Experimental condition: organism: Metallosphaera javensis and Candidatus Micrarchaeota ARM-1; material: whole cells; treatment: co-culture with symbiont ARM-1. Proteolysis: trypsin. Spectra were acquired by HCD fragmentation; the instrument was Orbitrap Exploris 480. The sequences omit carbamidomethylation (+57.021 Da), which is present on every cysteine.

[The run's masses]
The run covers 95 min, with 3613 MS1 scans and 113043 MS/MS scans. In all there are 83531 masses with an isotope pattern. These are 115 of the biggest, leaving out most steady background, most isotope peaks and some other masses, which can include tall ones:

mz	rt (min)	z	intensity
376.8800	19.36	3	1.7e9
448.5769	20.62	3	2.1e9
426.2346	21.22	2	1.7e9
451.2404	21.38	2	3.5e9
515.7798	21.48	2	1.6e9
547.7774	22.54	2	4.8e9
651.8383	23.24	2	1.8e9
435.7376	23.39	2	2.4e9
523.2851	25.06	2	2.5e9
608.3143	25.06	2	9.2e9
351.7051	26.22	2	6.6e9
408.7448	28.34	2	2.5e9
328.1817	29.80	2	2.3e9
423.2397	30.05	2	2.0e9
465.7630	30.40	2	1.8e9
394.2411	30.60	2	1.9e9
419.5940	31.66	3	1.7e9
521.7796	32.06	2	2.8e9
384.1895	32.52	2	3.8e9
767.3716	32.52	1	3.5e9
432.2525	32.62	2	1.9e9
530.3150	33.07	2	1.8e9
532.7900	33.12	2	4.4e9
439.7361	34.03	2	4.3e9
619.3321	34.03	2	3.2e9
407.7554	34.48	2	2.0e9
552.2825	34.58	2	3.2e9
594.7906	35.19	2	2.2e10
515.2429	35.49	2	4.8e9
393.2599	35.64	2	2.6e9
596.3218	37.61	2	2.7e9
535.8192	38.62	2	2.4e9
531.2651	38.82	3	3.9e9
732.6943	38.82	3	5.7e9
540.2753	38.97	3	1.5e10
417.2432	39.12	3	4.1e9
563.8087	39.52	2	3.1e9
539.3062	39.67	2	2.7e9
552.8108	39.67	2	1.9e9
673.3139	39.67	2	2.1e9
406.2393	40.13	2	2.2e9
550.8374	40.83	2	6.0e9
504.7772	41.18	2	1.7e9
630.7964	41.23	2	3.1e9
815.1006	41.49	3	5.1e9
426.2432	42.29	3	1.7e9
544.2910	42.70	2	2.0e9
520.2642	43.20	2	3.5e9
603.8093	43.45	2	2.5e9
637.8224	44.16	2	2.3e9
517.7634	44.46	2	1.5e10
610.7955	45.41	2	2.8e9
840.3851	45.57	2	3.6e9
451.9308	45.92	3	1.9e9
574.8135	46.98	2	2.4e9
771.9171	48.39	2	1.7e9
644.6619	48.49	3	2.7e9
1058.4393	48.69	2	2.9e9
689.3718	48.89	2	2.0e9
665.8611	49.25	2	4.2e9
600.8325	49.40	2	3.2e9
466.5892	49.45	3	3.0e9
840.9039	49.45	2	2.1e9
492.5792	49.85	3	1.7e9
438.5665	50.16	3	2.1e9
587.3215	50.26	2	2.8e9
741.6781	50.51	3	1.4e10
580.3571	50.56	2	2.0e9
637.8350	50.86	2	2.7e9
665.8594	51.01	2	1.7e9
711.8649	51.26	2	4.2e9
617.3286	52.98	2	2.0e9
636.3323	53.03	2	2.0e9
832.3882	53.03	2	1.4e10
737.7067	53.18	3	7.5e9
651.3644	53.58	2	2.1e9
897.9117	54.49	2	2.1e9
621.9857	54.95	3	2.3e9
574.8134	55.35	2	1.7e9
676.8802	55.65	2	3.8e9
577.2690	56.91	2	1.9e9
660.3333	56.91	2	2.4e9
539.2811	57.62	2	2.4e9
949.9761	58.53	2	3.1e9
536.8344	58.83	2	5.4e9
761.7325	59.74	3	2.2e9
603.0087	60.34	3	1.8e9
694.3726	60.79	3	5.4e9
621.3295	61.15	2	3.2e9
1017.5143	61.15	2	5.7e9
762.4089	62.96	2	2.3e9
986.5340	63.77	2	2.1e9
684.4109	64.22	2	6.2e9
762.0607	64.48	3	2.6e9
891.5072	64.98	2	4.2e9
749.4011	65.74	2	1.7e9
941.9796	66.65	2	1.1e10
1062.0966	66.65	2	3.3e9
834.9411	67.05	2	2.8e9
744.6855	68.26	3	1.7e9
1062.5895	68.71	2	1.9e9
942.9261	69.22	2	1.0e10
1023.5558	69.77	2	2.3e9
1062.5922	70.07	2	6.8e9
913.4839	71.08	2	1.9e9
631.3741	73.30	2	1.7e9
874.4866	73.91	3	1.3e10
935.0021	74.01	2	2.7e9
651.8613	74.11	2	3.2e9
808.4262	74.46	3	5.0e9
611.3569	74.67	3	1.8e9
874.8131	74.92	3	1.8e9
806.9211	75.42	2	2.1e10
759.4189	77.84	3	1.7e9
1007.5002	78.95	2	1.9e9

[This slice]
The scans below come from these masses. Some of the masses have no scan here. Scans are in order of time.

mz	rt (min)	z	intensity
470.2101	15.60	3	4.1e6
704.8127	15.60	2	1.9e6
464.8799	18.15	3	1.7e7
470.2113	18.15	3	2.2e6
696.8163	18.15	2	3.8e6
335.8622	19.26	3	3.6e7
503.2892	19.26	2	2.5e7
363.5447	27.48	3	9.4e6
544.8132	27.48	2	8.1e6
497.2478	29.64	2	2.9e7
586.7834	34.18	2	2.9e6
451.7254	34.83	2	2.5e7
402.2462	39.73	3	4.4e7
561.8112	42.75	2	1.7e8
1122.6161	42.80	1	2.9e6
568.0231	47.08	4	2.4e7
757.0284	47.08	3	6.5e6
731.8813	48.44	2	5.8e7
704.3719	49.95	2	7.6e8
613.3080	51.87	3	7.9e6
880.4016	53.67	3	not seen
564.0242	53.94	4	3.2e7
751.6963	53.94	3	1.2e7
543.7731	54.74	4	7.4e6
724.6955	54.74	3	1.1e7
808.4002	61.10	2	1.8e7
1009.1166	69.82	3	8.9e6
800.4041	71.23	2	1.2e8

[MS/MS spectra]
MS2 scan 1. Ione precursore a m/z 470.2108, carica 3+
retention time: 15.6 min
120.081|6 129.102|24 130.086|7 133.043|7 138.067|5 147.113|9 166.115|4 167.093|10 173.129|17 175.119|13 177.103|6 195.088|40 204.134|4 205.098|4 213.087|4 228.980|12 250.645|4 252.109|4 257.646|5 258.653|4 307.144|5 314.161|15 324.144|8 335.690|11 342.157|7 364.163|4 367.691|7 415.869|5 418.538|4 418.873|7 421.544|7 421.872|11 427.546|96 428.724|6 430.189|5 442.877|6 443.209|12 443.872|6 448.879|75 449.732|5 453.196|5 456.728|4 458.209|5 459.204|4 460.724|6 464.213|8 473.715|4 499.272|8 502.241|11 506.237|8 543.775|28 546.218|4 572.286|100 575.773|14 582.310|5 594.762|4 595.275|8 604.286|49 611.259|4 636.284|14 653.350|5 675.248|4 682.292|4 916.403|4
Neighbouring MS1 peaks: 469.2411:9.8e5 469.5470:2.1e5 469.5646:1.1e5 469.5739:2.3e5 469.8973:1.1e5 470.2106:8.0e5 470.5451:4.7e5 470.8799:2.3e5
Candidate peptides:
  HGFM[Oxidation]GESMANRR (0.99)
What each peak is: immonium F = 120.081, y_2++ = 166.115, a_2 = 167.093, y_1 = 175.119, b_2 = 195.088, y_4++ = 258.653, a_3 = 314.161, b_3-H2O = 324.144, b_3 = 342.157, y_6++ = 367.691, prec-CH4SO+++ = 448.879, y_8++ = 460.724, prec-H2O+++ = 464.213, y_4-NH3 = 499.272, b_5 = 546.218, y_11-CH4SO++ = 604.286, b_6-CH4SO = 611.259, y_11++ = 636.284, b_6 = 675.248

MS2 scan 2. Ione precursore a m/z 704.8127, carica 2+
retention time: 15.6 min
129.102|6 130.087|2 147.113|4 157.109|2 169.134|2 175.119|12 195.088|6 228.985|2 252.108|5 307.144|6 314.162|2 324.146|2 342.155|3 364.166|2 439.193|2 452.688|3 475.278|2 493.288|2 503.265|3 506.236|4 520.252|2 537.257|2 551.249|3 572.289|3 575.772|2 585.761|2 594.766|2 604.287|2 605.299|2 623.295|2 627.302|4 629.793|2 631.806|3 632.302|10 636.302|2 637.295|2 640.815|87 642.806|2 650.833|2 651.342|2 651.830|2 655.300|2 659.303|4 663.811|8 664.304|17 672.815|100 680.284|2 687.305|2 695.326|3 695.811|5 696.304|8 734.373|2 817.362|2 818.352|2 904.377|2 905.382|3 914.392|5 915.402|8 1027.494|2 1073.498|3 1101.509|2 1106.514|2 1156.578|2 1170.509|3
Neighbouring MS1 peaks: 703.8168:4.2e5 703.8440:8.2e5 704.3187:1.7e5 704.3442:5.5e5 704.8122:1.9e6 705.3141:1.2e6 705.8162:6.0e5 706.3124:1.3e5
Same neutral mass as scan 1, in a different charge state and at about the same time. The peaks in common include scan 1's b_2, b_3 and y_1.
Candidate peptides:
  HGFM[Oxidation]GESMANRR (0.80)
  HGFMGESM[Oxidation]ANRR (0.05)
The doubt is over which residue is modified.
What each peak is under the best match: y_1-H2O = 157.109, y_1 = 175.119, b_2 = 195.088, a_3 = 314.162, b_3-H2O = 324.146, b_3 = 342.155, prec-CH4SO++ = 672.815, prec-H2O++ = 695.811, prec-NH3++ = 696.304, y_6 = 734.373, b_11-CH4SO = 1170.509

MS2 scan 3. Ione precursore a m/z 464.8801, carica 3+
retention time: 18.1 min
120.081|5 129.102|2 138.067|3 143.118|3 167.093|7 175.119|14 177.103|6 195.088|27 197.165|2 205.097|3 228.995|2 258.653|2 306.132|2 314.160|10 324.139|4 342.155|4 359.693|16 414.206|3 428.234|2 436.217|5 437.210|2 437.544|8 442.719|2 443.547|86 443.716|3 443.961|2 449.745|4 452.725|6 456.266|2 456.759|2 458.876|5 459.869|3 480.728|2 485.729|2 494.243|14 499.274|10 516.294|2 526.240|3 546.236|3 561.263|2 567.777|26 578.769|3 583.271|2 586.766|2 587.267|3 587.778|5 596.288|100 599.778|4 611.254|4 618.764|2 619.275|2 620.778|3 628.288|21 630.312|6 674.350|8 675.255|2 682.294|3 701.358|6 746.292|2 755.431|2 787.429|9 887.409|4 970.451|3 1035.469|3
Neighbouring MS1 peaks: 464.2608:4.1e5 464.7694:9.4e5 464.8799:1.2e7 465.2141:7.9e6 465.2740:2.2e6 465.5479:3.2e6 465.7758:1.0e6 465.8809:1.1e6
Compared with scan 1, the neutral mass is about 15.99 Da lighter. Recurring here: that scan's b_2, b_3, y_1 and y_4++. Moved by the same mass, divided by the ion's charge: that scan's y_11++ to 628.288.
Candidate peptides:
  HGFMGESMANRR (0.99)
What each peak is: immonium F = 120.081, a_2 = 167.093, y_1 = 175.119, b_2 = 195.088, y_4++ = 258.653, a_3 = 314.160, b_3 = 342.155, y_3-NH3 = 428.234, prec-H2O+++ = 458.876, y_4-NH3 = 499.274, y_4 = 516.294, y_9++ = 526.240, y_10++ = 599.778, y_11-H2O++ = 619.275, y_11++ = 628.288, y_5-NH3 = 630.312, b_7 = 746.292

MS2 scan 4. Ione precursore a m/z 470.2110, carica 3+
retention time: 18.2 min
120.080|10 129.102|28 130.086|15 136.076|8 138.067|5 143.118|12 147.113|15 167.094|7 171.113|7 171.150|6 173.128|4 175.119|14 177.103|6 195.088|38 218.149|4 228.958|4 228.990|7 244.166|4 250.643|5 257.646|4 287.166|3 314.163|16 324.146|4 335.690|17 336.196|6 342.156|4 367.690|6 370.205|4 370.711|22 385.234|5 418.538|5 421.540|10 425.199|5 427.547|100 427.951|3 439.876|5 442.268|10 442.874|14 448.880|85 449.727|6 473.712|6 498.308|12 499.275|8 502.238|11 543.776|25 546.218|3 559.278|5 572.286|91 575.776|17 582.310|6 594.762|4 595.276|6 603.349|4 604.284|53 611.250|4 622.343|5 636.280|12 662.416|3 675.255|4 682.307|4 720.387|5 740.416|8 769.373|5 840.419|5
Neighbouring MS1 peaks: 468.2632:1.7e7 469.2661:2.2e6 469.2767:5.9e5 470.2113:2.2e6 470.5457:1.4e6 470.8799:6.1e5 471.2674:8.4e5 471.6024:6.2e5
Same precursor as scan 1, but 3 min later. The peaks in common include that scan's b_2, b_3, b_5, b_6, y_1, y_6++ and y_11++.
Candidate peptides:
  HGFM[Oxidation]GESMANRR (0.90)
What each peak is: immonium F = 120.080, a_2 = 167.094, y_1 = 175.119, b_2 = 195.088, a_3 = 314.163, b_3-H2O = 324.146, b_3 = 342.156, y_6++ = 367.690, prec-CH4SO+++ = 448.880, y_4-NH3 = 499.275, b_5 = 546.218, y_11-CH4SO++ = 604.284, y_11++ = 636.280, b_6 = 675.255

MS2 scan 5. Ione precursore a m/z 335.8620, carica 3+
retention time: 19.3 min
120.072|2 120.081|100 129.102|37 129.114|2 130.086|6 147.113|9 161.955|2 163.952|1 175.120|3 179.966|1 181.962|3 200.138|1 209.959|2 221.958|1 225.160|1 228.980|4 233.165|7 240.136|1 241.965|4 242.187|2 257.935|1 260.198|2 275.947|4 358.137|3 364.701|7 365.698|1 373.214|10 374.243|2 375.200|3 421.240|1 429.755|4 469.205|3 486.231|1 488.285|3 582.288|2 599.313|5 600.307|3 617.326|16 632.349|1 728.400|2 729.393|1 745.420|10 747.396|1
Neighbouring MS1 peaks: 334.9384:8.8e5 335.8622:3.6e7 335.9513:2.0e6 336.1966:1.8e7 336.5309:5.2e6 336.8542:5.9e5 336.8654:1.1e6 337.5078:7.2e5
Candidate peptides:
  FLKENNIK (0.99)
What each peak is: immonium F = 120.081, y_1-H2O = 129.102, y_1-NH3 = 130.086, y_1 = 147.113, a_2 = 233.165, y_2-H2O = 242.187, y_2 = 260.198, internal ENN = 358.137, y_6-NH3++ = 364.701, y_6++ = 373.214, y_3 = 374.243, b_7-H2O++ = 421.240, y_7++ = 429.755, internal KENN = 486.231, y_4 = 488.285, y_5-H2O = 599.313, y_5-NH3 = 600.307, y_5 = 617.326, b_5 = 632.349, y_6-NH3 = 728.400, y_6 = 745.420

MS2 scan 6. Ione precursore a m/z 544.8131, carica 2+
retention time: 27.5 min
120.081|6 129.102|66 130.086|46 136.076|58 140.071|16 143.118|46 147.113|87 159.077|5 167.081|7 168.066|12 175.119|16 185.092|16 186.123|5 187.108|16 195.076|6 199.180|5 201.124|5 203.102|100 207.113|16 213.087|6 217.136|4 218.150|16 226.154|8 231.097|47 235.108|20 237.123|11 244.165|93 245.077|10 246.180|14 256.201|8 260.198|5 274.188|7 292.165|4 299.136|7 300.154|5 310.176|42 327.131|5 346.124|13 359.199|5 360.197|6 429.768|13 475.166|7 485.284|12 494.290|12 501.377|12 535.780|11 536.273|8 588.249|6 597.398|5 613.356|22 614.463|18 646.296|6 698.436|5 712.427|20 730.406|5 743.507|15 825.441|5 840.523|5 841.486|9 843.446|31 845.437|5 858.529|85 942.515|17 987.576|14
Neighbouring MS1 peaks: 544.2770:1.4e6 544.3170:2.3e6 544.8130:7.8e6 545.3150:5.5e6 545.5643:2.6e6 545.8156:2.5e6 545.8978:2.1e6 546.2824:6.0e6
Candidate peptides:
  TEDELK[Methyl]LVK (0.90)
What each peak is: y_1-H2O = 129.102, y_1-NH3 = 130.086, y_1 = 147.113, a_2 = 203.102, b_2-H2O = 213.087, b_2 = 231.097, internal ED = 245.077, y_2 = 246.180, internal LK[Methyl] = 256.201, b_3 = 346.124, y_7++ = 429.768, b_4 = 475.166, y_8-H2O++ = 485.284, y_8++ = 494.290, y_4 = 501.377, b_5 = 588.249, y_5 = 614.463, y_6 = 743.507, b_7-H2O = 825.441, y_7-H2O = 840.523, b_7 = 843.446, y_7 = 858.529, b_8 = 942.515, y_8 = 987.576

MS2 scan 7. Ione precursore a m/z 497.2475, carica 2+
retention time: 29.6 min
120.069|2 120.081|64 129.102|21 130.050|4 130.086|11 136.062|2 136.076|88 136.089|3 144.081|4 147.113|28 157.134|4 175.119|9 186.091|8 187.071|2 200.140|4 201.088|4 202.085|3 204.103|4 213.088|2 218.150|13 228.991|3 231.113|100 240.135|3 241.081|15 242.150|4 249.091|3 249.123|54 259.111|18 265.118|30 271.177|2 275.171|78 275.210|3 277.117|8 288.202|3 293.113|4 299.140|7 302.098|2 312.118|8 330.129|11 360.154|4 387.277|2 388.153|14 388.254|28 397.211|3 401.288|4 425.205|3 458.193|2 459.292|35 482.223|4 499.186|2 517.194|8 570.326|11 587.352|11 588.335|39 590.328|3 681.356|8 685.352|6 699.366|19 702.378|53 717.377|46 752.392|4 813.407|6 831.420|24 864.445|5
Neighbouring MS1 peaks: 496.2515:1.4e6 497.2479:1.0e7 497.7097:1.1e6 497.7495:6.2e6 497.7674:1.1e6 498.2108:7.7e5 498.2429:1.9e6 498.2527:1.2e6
Candidate peptides:
  EFEEAIGAK (0.99)
What each peak is: immonium F = 120.081, y_1-H2O = 129.102, y_1-NH3 = 130.086, y_1 = 147.113, y_2-H2O = 200.140, internal EA = 201.088, y_2 = 218.150, internal AIG = 242.150, a_2 = 249.123, y_3 = 275.171, b_2 = 277.117, internal EEA-H2O = 312.118, internal EEA = 330.129, b_3-H2O = 388.153, y_4 = 388.254, y_5 = 459.292, b_4-H2O = 517.194, y_6-H2O = 570.326, y_6 = 588.335, y_7-H2O = 699.366, y_7 = 717.377, y_8 = 864.445

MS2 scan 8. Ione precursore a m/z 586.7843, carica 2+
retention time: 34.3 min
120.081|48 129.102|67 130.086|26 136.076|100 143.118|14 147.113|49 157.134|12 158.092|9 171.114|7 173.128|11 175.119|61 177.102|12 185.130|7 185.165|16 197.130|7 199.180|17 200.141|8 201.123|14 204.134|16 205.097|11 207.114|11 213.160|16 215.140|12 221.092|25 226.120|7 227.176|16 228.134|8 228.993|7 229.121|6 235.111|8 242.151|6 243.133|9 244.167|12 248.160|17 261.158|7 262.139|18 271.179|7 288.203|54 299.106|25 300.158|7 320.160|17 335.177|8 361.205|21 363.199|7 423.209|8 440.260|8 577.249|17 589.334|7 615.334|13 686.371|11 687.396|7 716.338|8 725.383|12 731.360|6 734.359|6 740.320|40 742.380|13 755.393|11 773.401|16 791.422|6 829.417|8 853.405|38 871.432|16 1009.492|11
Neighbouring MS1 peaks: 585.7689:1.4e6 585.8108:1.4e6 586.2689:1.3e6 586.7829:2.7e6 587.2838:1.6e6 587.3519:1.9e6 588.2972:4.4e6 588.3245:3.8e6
Candidate peptides:
  YGVLYTEGDR (0.99)
What each peak is: immonium Y = 136.076, y_1-NH3 = 158.092, y_1 = 175.119, b_2 = 221.092, b_3 = 320.160, y_6 = 740.320, y_7 = 853.405, y_9 = 1009.492

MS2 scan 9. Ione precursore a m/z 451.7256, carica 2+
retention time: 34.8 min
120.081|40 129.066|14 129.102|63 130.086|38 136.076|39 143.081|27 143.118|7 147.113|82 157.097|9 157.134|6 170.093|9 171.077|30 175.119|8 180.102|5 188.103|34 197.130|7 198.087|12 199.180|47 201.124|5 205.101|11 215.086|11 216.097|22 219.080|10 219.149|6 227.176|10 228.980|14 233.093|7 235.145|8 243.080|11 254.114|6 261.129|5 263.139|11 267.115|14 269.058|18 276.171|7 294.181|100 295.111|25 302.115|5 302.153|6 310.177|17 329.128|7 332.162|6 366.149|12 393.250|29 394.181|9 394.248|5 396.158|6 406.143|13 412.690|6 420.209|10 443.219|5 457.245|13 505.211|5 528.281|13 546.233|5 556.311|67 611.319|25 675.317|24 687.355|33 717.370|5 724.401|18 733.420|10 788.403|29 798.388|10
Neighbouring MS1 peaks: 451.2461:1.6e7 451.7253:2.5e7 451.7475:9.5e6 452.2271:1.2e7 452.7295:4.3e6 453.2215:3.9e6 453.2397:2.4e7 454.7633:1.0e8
Candidate peptides:
  NTMYVFK (0.99)
What each peak is: immonium F = 120.081, y_1-H2O = 129.102, y_1-NH3 = 130.086, immonium Y = 136.076, y_1 = 147.113, a_2 = 188.103, b_2-H2O = 198.087, b_2 = 216.097, internal YV-CO = 235.145, internal YV = 263.139, internal MY-CO = 267.115, y_2-H2O = 276.171, y_2 = 294.181, internal MY = 295.111, b_3-H2O = 329.128, y_3 = 393.250, internal MYV = 394.181, internal TMY = 396.158, y_4 = 556.311, y_5 = 687.355, y_6 = 788.403

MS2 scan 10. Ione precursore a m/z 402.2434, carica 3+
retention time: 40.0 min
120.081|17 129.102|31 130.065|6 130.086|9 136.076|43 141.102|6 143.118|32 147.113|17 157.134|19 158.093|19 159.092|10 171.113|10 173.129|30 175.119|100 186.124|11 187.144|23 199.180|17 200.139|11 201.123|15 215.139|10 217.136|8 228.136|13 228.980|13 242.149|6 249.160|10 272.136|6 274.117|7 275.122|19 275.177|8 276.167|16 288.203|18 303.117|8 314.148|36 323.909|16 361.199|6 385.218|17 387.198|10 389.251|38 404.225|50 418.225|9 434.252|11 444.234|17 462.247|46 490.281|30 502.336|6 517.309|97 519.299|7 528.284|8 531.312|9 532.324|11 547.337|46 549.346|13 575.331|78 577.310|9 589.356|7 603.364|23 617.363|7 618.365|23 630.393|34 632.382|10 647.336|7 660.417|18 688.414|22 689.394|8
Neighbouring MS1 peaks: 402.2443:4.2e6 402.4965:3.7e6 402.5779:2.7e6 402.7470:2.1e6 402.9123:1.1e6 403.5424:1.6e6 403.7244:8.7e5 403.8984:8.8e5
Candidate peptides:
  RGFTLILQTR (0.99)
What each peak is: immonium F = 120.081, y_1-NH3 = 158.093, y_1 = 175.119, y_2 = 276.167, b_3 = 361.199, y_3-NH3 = 387.198, y_3 = 404.225, a_4 = 434.252, b_4-H2O = 444.234, b_4 = 462.247, y_4 = 517.309, a_5 = 547.337, b_5 = 575.331, y_5 = 630.393, a_6 = 660.417, b_6 = 688.414

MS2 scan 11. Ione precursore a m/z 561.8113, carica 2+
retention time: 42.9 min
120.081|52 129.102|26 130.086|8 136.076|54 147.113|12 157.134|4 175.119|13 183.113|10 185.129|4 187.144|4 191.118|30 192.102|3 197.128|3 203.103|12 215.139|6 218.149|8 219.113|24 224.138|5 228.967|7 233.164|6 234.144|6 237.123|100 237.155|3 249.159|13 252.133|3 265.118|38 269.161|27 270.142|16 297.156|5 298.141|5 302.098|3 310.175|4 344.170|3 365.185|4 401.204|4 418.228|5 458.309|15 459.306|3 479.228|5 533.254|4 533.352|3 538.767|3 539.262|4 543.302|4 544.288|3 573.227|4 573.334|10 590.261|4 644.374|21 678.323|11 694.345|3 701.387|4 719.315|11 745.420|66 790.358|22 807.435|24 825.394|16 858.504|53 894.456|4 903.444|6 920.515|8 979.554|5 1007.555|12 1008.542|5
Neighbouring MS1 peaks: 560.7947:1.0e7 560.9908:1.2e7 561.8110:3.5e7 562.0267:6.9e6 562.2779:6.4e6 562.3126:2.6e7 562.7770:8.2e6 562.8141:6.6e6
Candidate peptides:
  TYITADIVAR (0.99)
What each peak is: immonium Y = 136.076, y_1 = 175.119, internal IT-CO = 187.144, internal IT-H2O = 197.128, internal IT = 215.139, a_2 = 237.123, b_2 = 265.118, internal ITAD = 401.204, y_4 = 458.309, y_5 = 573.334, y_6 = 644.374, y_7 = 745.420, y_8 = 858.504

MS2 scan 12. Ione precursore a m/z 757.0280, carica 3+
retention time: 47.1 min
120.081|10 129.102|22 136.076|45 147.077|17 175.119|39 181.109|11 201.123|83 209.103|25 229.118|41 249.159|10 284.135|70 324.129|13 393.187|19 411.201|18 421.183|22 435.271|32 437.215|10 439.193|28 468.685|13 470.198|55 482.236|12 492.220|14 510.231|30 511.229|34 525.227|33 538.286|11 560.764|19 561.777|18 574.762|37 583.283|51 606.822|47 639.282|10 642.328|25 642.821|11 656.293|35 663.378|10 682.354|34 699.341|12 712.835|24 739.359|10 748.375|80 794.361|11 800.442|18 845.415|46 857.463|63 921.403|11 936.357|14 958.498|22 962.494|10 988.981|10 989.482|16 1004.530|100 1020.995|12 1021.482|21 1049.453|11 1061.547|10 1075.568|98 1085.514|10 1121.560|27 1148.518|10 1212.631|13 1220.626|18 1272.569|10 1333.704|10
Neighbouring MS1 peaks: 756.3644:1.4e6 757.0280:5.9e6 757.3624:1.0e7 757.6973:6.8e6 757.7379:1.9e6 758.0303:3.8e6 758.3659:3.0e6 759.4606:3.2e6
Candidate peptides:
  VEDGNM[Oxidation]HHLVYLYVIGEHQ (0.99)
What each peak is: immonium Y = 136.076, y_1 = 147.077, a_2 = 201.123, b_2 = 229.118, y_2 = 284.135, internal GEH = 324.129, internal IGEH = 437.215, b_8++ = 468.685, y_4 = 470.198, b_9++ = 525.227, b_10++ = 574.762, y_5 = 583.283, b_11++ = 656.293, y_6 = 682.354, b_12++ = 712.835, b_13++ = 794.361, y_7 = 845.415, b_8 = 936.357, y_8 = 958.498, y_17-CH4SO++ = 988.981, y_17-CH4SO++ iso1 = 989.482, y_17++ = 1020.995, b_9 = 1049.453, y_18++ = 1085.514, y_9 = 1121.560, b_10 = 1148.518, y_10 = 1220.626, y_11 = 1333.704

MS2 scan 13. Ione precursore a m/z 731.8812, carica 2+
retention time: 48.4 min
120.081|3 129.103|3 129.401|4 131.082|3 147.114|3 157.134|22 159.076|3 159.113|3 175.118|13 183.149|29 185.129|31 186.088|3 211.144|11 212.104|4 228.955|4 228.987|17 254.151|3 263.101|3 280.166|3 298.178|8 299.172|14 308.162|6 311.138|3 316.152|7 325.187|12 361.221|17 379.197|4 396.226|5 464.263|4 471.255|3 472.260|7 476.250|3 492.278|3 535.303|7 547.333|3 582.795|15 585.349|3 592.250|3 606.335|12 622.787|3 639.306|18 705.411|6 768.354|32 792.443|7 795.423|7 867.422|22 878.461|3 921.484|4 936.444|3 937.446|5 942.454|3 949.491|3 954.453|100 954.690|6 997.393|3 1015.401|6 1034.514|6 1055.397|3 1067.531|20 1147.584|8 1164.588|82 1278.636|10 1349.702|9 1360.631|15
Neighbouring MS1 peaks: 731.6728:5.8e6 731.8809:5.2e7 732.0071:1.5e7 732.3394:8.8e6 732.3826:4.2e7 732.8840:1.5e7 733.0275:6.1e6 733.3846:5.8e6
Candidate peptides:
  IANPISVEYDSVR (0.99)
What each peak is: a_2 = 157.134, y_1 = 175.118, internal PI-CO = 183.149, b_2 = 185.129, internal AN = 186.088, internal PI = 211.144, internal NP = 212.104, internal PIS-H2O = 280.166, internal PIS = 298.178, b_3 = 299.172, internal SVE = 316.152, internal NPI = 325.187, y_3 = 361.221, b_4-NH3 = 379.197, b_4 = 396.226, y_4 = 476.250, b_5-NH3 = 492.278, y_10++ = 582.795, y_5 = 639.306, y_6 = 768.354, y_7 = 867.422, y_8-H2O = 936.444, y_8 = 954.453, y_9 = 1067.531, y_10 = 1164.588, y_11 = 1278.636

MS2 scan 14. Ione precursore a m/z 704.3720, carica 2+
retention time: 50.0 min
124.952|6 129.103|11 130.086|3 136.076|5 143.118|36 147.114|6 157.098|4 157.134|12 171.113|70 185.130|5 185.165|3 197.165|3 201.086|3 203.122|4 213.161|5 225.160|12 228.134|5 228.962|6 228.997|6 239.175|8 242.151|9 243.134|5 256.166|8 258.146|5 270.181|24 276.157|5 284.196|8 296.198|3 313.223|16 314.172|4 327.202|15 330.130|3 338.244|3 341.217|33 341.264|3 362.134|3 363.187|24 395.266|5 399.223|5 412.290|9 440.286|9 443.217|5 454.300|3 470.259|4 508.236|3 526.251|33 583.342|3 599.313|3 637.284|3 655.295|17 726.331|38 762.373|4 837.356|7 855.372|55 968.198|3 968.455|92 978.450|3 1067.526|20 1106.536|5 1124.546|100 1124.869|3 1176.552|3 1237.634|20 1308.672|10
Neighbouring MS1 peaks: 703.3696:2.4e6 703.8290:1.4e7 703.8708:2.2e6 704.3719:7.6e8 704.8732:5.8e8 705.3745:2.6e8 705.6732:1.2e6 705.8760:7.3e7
Candidate peptides:
  VAIGVLEAEYSEK (0.99)
What each peak is: y_1-H2O = 129.103, y_1-NH3 = 130.086, immonium Y = 136.076, a_2 = 143.118, y_1 = 147.114, internal GV = 157.098, internal AI-CO = 157.134, b_2 = 171.113, internal AI = 185.130, internal VL-CO = 185.165, internal EA = 201.086, internal VL = 213.161, internal AIG = 242.151, internal LE = 243.134, y_2-H2O = 258.146, internal IGV = 270.181, y_2 = 276.157, b_3 = 284.196, a_4 = 313.223, internal LEA = 314.172, internal EAE = 330.130, b_4 = 341.217, y_3 = 363.187, internal GVLE = 399.223, a_5 = 412.290, b_5 = 440.286, internal LEAE = 443.217, y_4-H2O = 508.236, y_4 = 526.251, y_5-H2O = 637.284, y_5 = 655.295, y_6 = 726.331, y_7-H2O = 837.356, y_7 = 855.372, y_8 = 968.455, y_9 = 1067.526, y_10-H2O = 1106.536, y_10 = 1124.546, y_11 = 1237.634, y_12 = 1308.672

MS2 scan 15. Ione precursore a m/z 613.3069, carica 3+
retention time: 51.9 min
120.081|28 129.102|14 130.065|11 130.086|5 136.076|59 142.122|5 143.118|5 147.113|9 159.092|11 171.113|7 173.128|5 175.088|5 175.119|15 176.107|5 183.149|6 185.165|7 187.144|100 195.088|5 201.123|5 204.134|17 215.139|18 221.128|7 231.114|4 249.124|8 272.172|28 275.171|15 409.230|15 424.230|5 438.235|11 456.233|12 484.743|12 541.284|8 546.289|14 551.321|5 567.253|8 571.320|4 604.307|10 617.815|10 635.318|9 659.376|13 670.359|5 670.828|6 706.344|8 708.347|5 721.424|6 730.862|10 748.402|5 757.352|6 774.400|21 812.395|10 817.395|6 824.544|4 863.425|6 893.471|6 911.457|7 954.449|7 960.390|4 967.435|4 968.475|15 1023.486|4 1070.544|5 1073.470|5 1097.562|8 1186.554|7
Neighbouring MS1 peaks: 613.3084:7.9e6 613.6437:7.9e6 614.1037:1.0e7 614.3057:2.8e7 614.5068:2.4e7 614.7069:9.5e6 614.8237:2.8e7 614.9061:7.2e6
Candidate peptides:
  TIYPEHGFGN[Deamidated]GILYAGK (0.95)
What each peak is: immonium F = 120.081, y_1-H2O = 129.102, y_1-NH3 = 130.086, immonium Y = 136.076, internal GI-CO = 143.118, y_1 = 147.113, internal GI = 171.113, a_2 = 187.144, internal HG = 195.088, y_2 = 204.134, b_2 = 215.139, y_3 = 275.171, y_4 = 438.235, y_5 = 551.321, y_12++ = 617.815, y_7 = 721.424, y_14++ = 730.862, y_15++ = 812.395, y_9 = 893.471, y_11 = 1097.562

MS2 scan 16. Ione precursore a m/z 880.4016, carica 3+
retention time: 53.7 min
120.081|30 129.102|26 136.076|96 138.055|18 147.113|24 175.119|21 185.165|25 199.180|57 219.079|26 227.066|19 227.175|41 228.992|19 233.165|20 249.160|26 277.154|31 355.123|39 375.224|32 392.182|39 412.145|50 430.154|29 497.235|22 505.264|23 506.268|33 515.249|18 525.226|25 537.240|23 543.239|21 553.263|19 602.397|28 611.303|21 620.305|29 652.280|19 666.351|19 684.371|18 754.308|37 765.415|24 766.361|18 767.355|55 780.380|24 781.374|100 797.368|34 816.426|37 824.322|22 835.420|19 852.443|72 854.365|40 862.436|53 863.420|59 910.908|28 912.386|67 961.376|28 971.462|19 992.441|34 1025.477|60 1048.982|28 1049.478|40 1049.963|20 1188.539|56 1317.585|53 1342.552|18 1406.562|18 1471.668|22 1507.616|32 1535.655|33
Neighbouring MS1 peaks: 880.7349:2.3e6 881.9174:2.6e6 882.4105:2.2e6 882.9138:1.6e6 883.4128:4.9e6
Candidate peptides:
  EDQGILYLTVTGTSAEHGDDGM[Oxidation]TGR (0.99)
What each peak is: immonium Y = 136.076, y_1 = 175.119, b_2-H2O = 227.066, b_3-H2O = 355.123, b_4-H2O = 412.145, b_4 = 430.154, a_5 = 515.249, b_5-H2O = 525.226, y_5 = 537.240, b_5 = 543.239, y_15++ = 754.308, y_8 = 824.322, y_17++ = 854.365, y_18++ = 910.908, y_9 = 961.376, y_19++ = 992.441, y_20++ = 1048.982, y_20++ iso1 = 1049.478, y_14 = 1406.562, y_15 = 1507.616

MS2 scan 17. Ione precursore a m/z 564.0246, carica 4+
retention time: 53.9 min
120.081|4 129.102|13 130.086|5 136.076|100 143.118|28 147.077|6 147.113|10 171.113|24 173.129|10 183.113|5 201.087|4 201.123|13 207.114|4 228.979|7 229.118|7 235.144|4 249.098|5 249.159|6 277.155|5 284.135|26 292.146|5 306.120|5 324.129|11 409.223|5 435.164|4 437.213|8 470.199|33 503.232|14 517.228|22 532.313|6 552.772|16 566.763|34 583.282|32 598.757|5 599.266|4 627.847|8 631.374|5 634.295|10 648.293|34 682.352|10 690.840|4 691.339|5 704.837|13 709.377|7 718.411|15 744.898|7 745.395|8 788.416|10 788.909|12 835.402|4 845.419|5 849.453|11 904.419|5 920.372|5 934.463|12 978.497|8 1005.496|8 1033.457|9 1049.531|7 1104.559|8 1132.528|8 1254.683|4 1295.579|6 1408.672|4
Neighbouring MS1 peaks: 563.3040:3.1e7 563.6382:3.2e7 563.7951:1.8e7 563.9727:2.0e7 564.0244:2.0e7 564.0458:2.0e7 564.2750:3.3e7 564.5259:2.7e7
Compared with scan 12, this peptide measures about 15.99 Da lighter. Shared peaks include that scan's b_2, y_1, y_2, y_4, y_5, y_6 and y_7. Moved by the same mass, divided by the ion's charge: scan 12's b_8 to 920.372, b_9 to 1033.457, b_9++ to 517.228, b_10 to 1132.528, b_10++ to 566.763.
Candidate peptides:
  VEDGNMHHLVYLYVIGEHQ (0.99)
What each peak is: immonium Y = 136.076, internal IG-CO = 143.118, y_1 = 147.077, internal IG = 171.113, a_2 = 201.123, b_2 = 229.118, internal YL-CO = 249.159, internal YL = 277.155, y_2 = 284.135, y_5++ = 292.146, internal GEH-H2O = 306.120, internal GEH = 324.129, internal IGEH = 437.213, y_4 = 470.199, b_9++ = 517.228, y_9-NH3++ = 552.772, b_10++ = 566.763, y_5 = 583.282, b_11++ = 648.293, y_6 = 682.352, b_12++ = 704.837, y_7 = 845.419, b_8 = 920.372, b_9 = 1033.457, b_10 = 1132.528, b_11 = 1295.579, b_12 = 1408.672

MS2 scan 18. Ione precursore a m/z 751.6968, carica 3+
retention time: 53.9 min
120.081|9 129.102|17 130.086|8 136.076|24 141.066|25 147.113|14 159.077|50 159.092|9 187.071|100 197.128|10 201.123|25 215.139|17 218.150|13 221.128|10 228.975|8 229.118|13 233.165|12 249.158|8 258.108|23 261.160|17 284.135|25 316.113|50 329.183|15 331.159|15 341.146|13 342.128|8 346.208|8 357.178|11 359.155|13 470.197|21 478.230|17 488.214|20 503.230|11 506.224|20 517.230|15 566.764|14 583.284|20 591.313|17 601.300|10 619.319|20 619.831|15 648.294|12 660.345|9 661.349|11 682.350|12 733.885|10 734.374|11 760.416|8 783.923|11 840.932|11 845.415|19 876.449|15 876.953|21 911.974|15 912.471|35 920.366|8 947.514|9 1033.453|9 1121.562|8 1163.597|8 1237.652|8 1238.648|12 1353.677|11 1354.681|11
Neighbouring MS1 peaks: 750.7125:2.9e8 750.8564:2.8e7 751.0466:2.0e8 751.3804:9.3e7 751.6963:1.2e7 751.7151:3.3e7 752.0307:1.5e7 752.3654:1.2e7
The same neutral mass as scan 17, at another charge and at about the same time. Recurring here: scan 17's b_9++, b_10++, b_11++, y_2, y_4, y_5, y_6 and y_7.
Candidate peptides:
  VEDGNMHHLVYLYVIGEHQ (0.99)
What each peak is: immonium Y = 136.076, a_2 = 201.123, b_2 = 229.118, y_2 = 284.135, y_4 = 470.197, b_9++ = 517.230, b_10++ = 566.764, y_5 = 583.284, b_11++ = 648.294, y_6 = 682.350, y_7 = 845.415, b_8 = 920.366, b_9 = 1033.453, y_9 = 1121.562

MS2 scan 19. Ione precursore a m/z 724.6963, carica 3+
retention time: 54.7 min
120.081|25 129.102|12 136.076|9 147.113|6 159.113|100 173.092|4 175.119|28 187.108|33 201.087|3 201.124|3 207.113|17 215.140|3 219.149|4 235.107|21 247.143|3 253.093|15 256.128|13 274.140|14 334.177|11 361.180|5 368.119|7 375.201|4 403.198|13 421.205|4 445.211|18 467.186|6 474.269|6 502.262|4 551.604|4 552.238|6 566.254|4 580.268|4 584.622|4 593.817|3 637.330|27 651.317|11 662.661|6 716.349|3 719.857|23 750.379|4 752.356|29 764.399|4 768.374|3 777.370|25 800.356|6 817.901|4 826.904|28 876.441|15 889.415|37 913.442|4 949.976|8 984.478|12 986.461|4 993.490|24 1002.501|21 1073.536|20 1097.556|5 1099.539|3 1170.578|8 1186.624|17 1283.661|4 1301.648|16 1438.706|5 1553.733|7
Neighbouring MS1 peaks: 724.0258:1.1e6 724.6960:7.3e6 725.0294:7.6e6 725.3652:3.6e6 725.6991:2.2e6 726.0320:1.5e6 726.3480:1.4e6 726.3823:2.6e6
Candidate peptides:
  SVSFVVDHDLAIHDYIADR (0.99)
What each peak is: immonium F = 120.081, immonium Y = 136.076, a_2 = 159.113, y_1 = 175.119, b_2 = 187.108, internal SF-CO = 207.113, internal FV-CO = 219.149, internal SF = 235.107, internal FV = 247.143, internal DH = 253.093, b_3-H2O = 256.128, b_3 = 274.140, internal VSF = 334.177, y_3 = 361.180, internal DHD = 368.119, b_4-H2O = 403.198, b_4 = 421.205, y_7++ = 445.211, internal VDHD = 467.186, y_4 = 474.269, b_5-H2O = 502.262, y_10++ = 593.817, y_5 = 637.330, y_17+++ = 662.661, y_12++ = 719.857, y_6 = 752.356, b_14++ = 768.374, y_13++ = 777.370, y_14-H2O++ = 817.901, y_14++ = 826.904, y_15++ = 876.441, y_7 = 889.415, y_16++ = 949.976, b_9 = 986.461, y_17++ = 993.490, y_8 = 1002.501, y_9 = 1073.536, b_10 = 1099.539, b_11 = 1170.578, y_10 = 1186.624, b_12 = 1283.661, y_11 = 1301.648, y_12 = 1438.706, y_13 = 1553.733

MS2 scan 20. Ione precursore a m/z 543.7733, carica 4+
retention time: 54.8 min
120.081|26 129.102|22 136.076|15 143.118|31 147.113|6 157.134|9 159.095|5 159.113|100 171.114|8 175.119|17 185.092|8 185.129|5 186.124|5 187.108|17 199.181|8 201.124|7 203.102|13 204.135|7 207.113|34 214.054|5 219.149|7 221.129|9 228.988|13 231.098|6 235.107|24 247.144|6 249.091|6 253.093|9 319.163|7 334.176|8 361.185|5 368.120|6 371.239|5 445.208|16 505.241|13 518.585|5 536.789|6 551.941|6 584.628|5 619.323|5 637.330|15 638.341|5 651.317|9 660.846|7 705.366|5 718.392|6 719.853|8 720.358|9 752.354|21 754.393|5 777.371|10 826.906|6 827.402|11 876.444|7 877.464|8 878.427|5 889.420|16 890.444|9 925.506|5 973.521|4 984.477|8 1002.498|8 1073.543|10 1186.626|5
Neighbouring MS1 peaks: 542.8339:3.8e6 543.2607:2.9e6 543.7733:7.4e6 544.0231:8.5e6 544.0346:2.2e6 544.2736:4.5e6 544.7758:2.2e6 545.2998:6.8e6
The same neutral mass as scan 19, at another charge and at about the same time. Recurring here: that scan's y_7++, y_8, y_9, y_10, y_12++, y_13++, y_14++ and y_15++.
Candidate peptides:
  SVSFVVDHDLAIHDYIADR (0.99)
What each peak is: immonium F = 120.081, immonium Y = 136.076, internal LA-CO = 157.134, a_2 = 159.113, y_1 = 175.119, internal LA = 185.129, b_2 = 187.108, internal SF-CO = 207.113, internal FV-CO = 219.149, internal SF = 235.107, internal FV = 247.144, internal DH = 253.093, y_5++ = 319.163, internal VSF = 334.176, y_3 = 361.185, internal DHD = 368.120, y_7++ = 445.208, y_13+++ = 518.585, y_15+++ = 584.628, y_5-H2O = 619.323, y_5 = 637.330, y_11++ = 651.317, y_12++ = 719.853, y_12++ iso1 = 720.358, y_6 = 752.354, y_13++ = 777.371, y_14++ = 826.906, y_14++ iso1 = 827.402, y_15++ = 876.444, y_7 = 889.420, y_8-H2O = 984.477, y_8 = 1002.498, y_9 = 1073.543, y_10 = 1186.626

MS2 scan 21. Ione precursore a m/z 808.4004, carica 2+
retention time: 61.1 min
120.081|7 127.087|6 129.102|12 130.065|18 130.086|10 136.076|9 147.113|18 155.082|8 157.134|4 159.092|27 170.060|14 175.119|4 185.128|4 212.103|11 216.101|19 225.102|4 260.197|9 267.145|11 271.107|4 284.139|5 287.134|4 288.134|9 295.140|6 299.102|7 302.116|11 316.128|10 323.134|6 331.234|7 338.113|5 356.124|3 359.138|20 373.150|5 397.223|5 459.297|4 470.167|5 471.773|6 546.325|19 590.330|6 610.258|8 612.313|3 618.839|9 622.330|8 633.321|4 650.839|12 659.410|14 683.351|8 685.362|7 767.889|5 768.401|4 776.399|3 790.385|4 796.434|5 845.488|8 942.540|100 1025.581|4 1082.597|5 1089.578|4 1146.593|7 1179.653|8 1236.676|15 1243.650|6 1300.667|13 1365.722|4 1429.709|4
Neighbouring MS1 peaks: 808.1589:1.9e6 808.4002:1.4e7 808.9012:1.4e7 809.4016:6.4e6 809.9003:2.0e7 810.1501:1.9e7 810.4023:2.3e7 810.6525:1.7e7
Candidate peptides:
  WEGPGM[Oxidation]PWLSQALK (0.99)
What each peak is: internal GP-CO = 127.087, y_1-H2O = 129.102, y_1-NH3 = 130.086, y_1 = 147.113, internal GP = 155.082, internal AL-CO = 157.134, immonium W = 159.092, internal AL = 185.128, internal GPG = 212.103, y_2 = 260.197, internal PW = 284.139, internal SQA = 287.134, a_2 = 288.134, internal PGM[Oxidation] = 302.116, b_2 = 316.128, y_3 = 331.234, internal GPGM[Oxidation] = 359.138, b_3 = 373.150, internal PWL = 397.223, y_4 = 459.297, y_8++ = 471.773, y_5 = 546.325, y_11-CH4SO++ = 590.330, b_6-CH4SO = 610.258, internal PWLSQ = 612.313, y_12-CH4SO++ = 618.839, y_11++ = 622.330, y_12++ = 650.839, y_6 = 659.410, internal PWLSQA = 683.351, prec-CH4SO++ = 776.399, y_7 = 845.488, y_8 = 942.540, y_9-CH4SO = 1025.581, y_10-CH4SO = 1082.597, y_9 = 1089.578, y_10 = 1146.593, y_11-CH4SO = 1179.653, y_12-CH4SO = 1236.676, y_11 = 1243.650, y_12 = 1300.667, y_13-CH4SO = 1365.722, y_13 = 1429.709

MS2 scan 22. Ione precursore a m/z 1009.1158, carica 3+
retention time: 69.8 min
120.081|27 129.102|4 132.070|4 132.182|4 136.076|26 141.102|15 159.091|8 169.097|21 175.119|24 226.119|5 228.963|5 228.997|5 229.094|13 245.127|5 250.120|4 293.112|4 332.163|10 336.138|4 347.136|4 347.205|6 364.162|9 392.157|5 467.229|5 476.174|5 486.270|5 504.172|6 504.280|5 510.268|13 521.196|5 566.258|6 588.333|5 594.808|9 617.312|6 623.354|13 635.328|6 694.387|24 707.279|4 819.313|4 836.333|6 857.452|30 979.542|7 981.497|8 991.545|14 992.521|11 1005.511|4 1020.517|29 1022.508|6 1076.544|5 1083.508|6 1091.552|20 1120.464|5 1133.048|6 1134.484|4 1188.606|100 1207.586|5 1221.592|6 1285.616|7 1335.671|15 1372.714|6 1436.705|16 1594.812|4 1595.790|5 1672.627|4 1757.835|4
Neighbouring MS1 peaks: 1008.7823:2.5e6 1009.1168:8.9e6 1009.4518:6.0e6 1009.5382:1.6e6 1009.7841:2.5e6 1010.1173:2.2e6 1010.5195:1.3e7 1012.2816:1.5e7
Candidate peptides:
  GGNYEWEFHM[Oxidation]YGTTFPAYYALYATR at M+1 (0.95)
What each peak is: immonium F = 120.081, immonium Y = 136.076, internal PA-CO = 141.102, immonium W = 159.091, internal PA = 169.097, y_1 = 175.119, b_3 = 229.094, internal FP = 245.127, internal YE = 293.112, internal PAY = 332.163, y_3 = 347.205, a_4 = 364.162, b_4 = 392.157, b_5-NH3 = 504.172, y_4 = 510.268, b_5 = 521.196, internal PAYYA = 566.258, y_10++ = 594.808, y_5 = 623.354, y_6 = 694.387, b_6 = 707.279, b_7 = 836.333, y_7 = 857.452, y_8 = 1020.517, y_9 = 1091.552, b_9 = 1120.464, y_10 = 1188.606, y_11 = 1335.671, y_12 = 1436.705, y_14 = 1594.812, b_14-NH3 = 1672.627, y_15 = 1757.835

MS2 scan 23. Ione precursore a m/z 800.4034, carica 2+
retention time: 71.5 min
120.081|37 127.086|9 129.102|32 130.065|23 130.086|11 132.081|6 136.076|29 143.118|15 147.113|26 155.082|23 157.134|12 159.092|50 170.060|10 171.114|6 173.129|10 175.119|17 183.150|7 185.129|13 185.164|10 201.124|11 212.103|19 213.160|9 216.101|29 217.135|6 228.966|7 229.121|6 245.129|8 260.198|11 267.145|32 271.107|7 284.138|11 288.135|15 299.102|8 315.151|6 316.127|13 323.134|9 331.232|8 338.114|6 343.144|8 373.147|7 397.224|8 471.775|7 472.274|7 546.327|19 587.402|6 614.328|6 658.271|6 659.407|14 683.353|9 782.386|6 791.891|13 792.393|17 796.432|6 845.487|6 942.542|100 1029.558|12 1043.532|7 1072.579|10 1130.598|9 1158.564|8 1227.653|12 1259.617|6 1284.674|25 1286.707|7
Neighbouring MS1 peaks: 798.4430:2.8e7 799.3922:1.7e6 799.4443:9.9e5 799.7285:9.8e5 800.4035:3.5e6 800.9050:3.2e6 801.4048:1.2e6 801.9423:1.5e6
Relative to scan 21, the neutral mass is about 15.99 Da lighter. Recurring here: scan 21's y_1, y_2, y_3, y_5, y_6, y_7, y_8 and y_8++. Moved by the same mass, divided by the ion's charge: that scan's y_10 to 1130.598, y_11 to 1227.653, y_11++ to 614.328, y_12 to 1284.674.
Candidate peptides:
  WEGPGMPWLSQALK (0.99)
What each peak is: y_1-H2O = 129.102, y_1-NH3 = 130.086, y_1 = 147.113, immonium W = 159.092, internal GPG = 212.103, y_2 = 260.198, a_2 = 288.135, b_2 = 316.127, y_3 = 331.232, internal GPGM = 343.144, b_3 = 373.147, internal PWL = 397.224, y_8++ = 471.775, y_8++ iso1 = 472.274, y_5 = 546.327, y_11++ = 614.328, b_6 = 658.271, y_6 = 659.407, internal PWLSQA = 683.353, prec-NH3++ = 791.891, prec-NH3++ iso1 = 792.393, y_7 = 845.487, y_8 = 942.542, y_10 = 1130.598, y_11 = 1227.653, y_12 = 1284.674

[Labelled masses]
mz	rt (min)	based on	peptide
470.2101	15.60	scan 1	HGFM[Oxidation]GESMANRR
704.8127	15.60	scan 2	HGFM[Oxidation]GESMANRR (site uncertain)
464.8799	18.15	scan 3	HGFMGESMANRR
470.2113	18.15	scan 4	HGFM[Oxidation]GESMANRR
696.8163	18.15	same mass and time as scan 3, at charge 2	HGFMGESMANRR
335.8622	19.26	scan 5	FLKENNIK
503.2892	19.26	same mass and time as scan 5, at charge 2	FLKENNIK
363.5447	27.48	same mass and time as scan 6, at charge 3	TEDELK[Methyl]LVK
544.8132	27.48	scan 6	TEDELK[Methyl]LVK
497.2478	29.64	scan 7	EFEEAIGAK
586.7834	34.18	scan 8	YGVLYTEGDR
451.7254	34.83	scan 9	NTMYVFK
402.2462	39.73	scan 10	RGFTLILQTR
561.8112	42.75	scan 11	TYITADIVAR
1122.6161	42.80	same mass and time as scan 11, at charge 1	TYITADIVAR
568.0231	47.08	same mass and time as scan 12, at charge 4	VEDGNM[Oxidation]HHLVYLYVIGEHQ
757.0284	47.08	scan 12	VEDGNM[Oxidation]HHLVYLYVIGEHQ
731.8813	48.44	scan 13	IANPISVEYDSVR
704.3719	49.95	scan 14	VAIGVLEAEYSEK
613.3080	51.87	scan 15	TIYPEHGFGN[Deamidated]GILYAGK
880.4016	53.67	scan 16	EDQGILYLTVTGTSAEHGDDGM[Oxidation]TGR
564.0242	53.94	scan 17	VEDGNMHHLVYLYVIGEHQ
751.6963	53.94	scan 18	VEDGNMHHLVYLYVIGEHQ
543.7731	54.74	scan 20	SVSFVVDHDLAIHDYIADR
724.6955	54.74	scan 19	SVSFVVDHDLAIHDYIADR
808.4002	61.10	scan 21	WEGPGM[Oxidation]PWLSQALK
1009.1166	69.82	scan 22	GGNYEWEFHM[Oxidation]YGTTFPAYYALYATR at M+1
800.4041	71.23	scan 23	WEGPGMPWLSQALK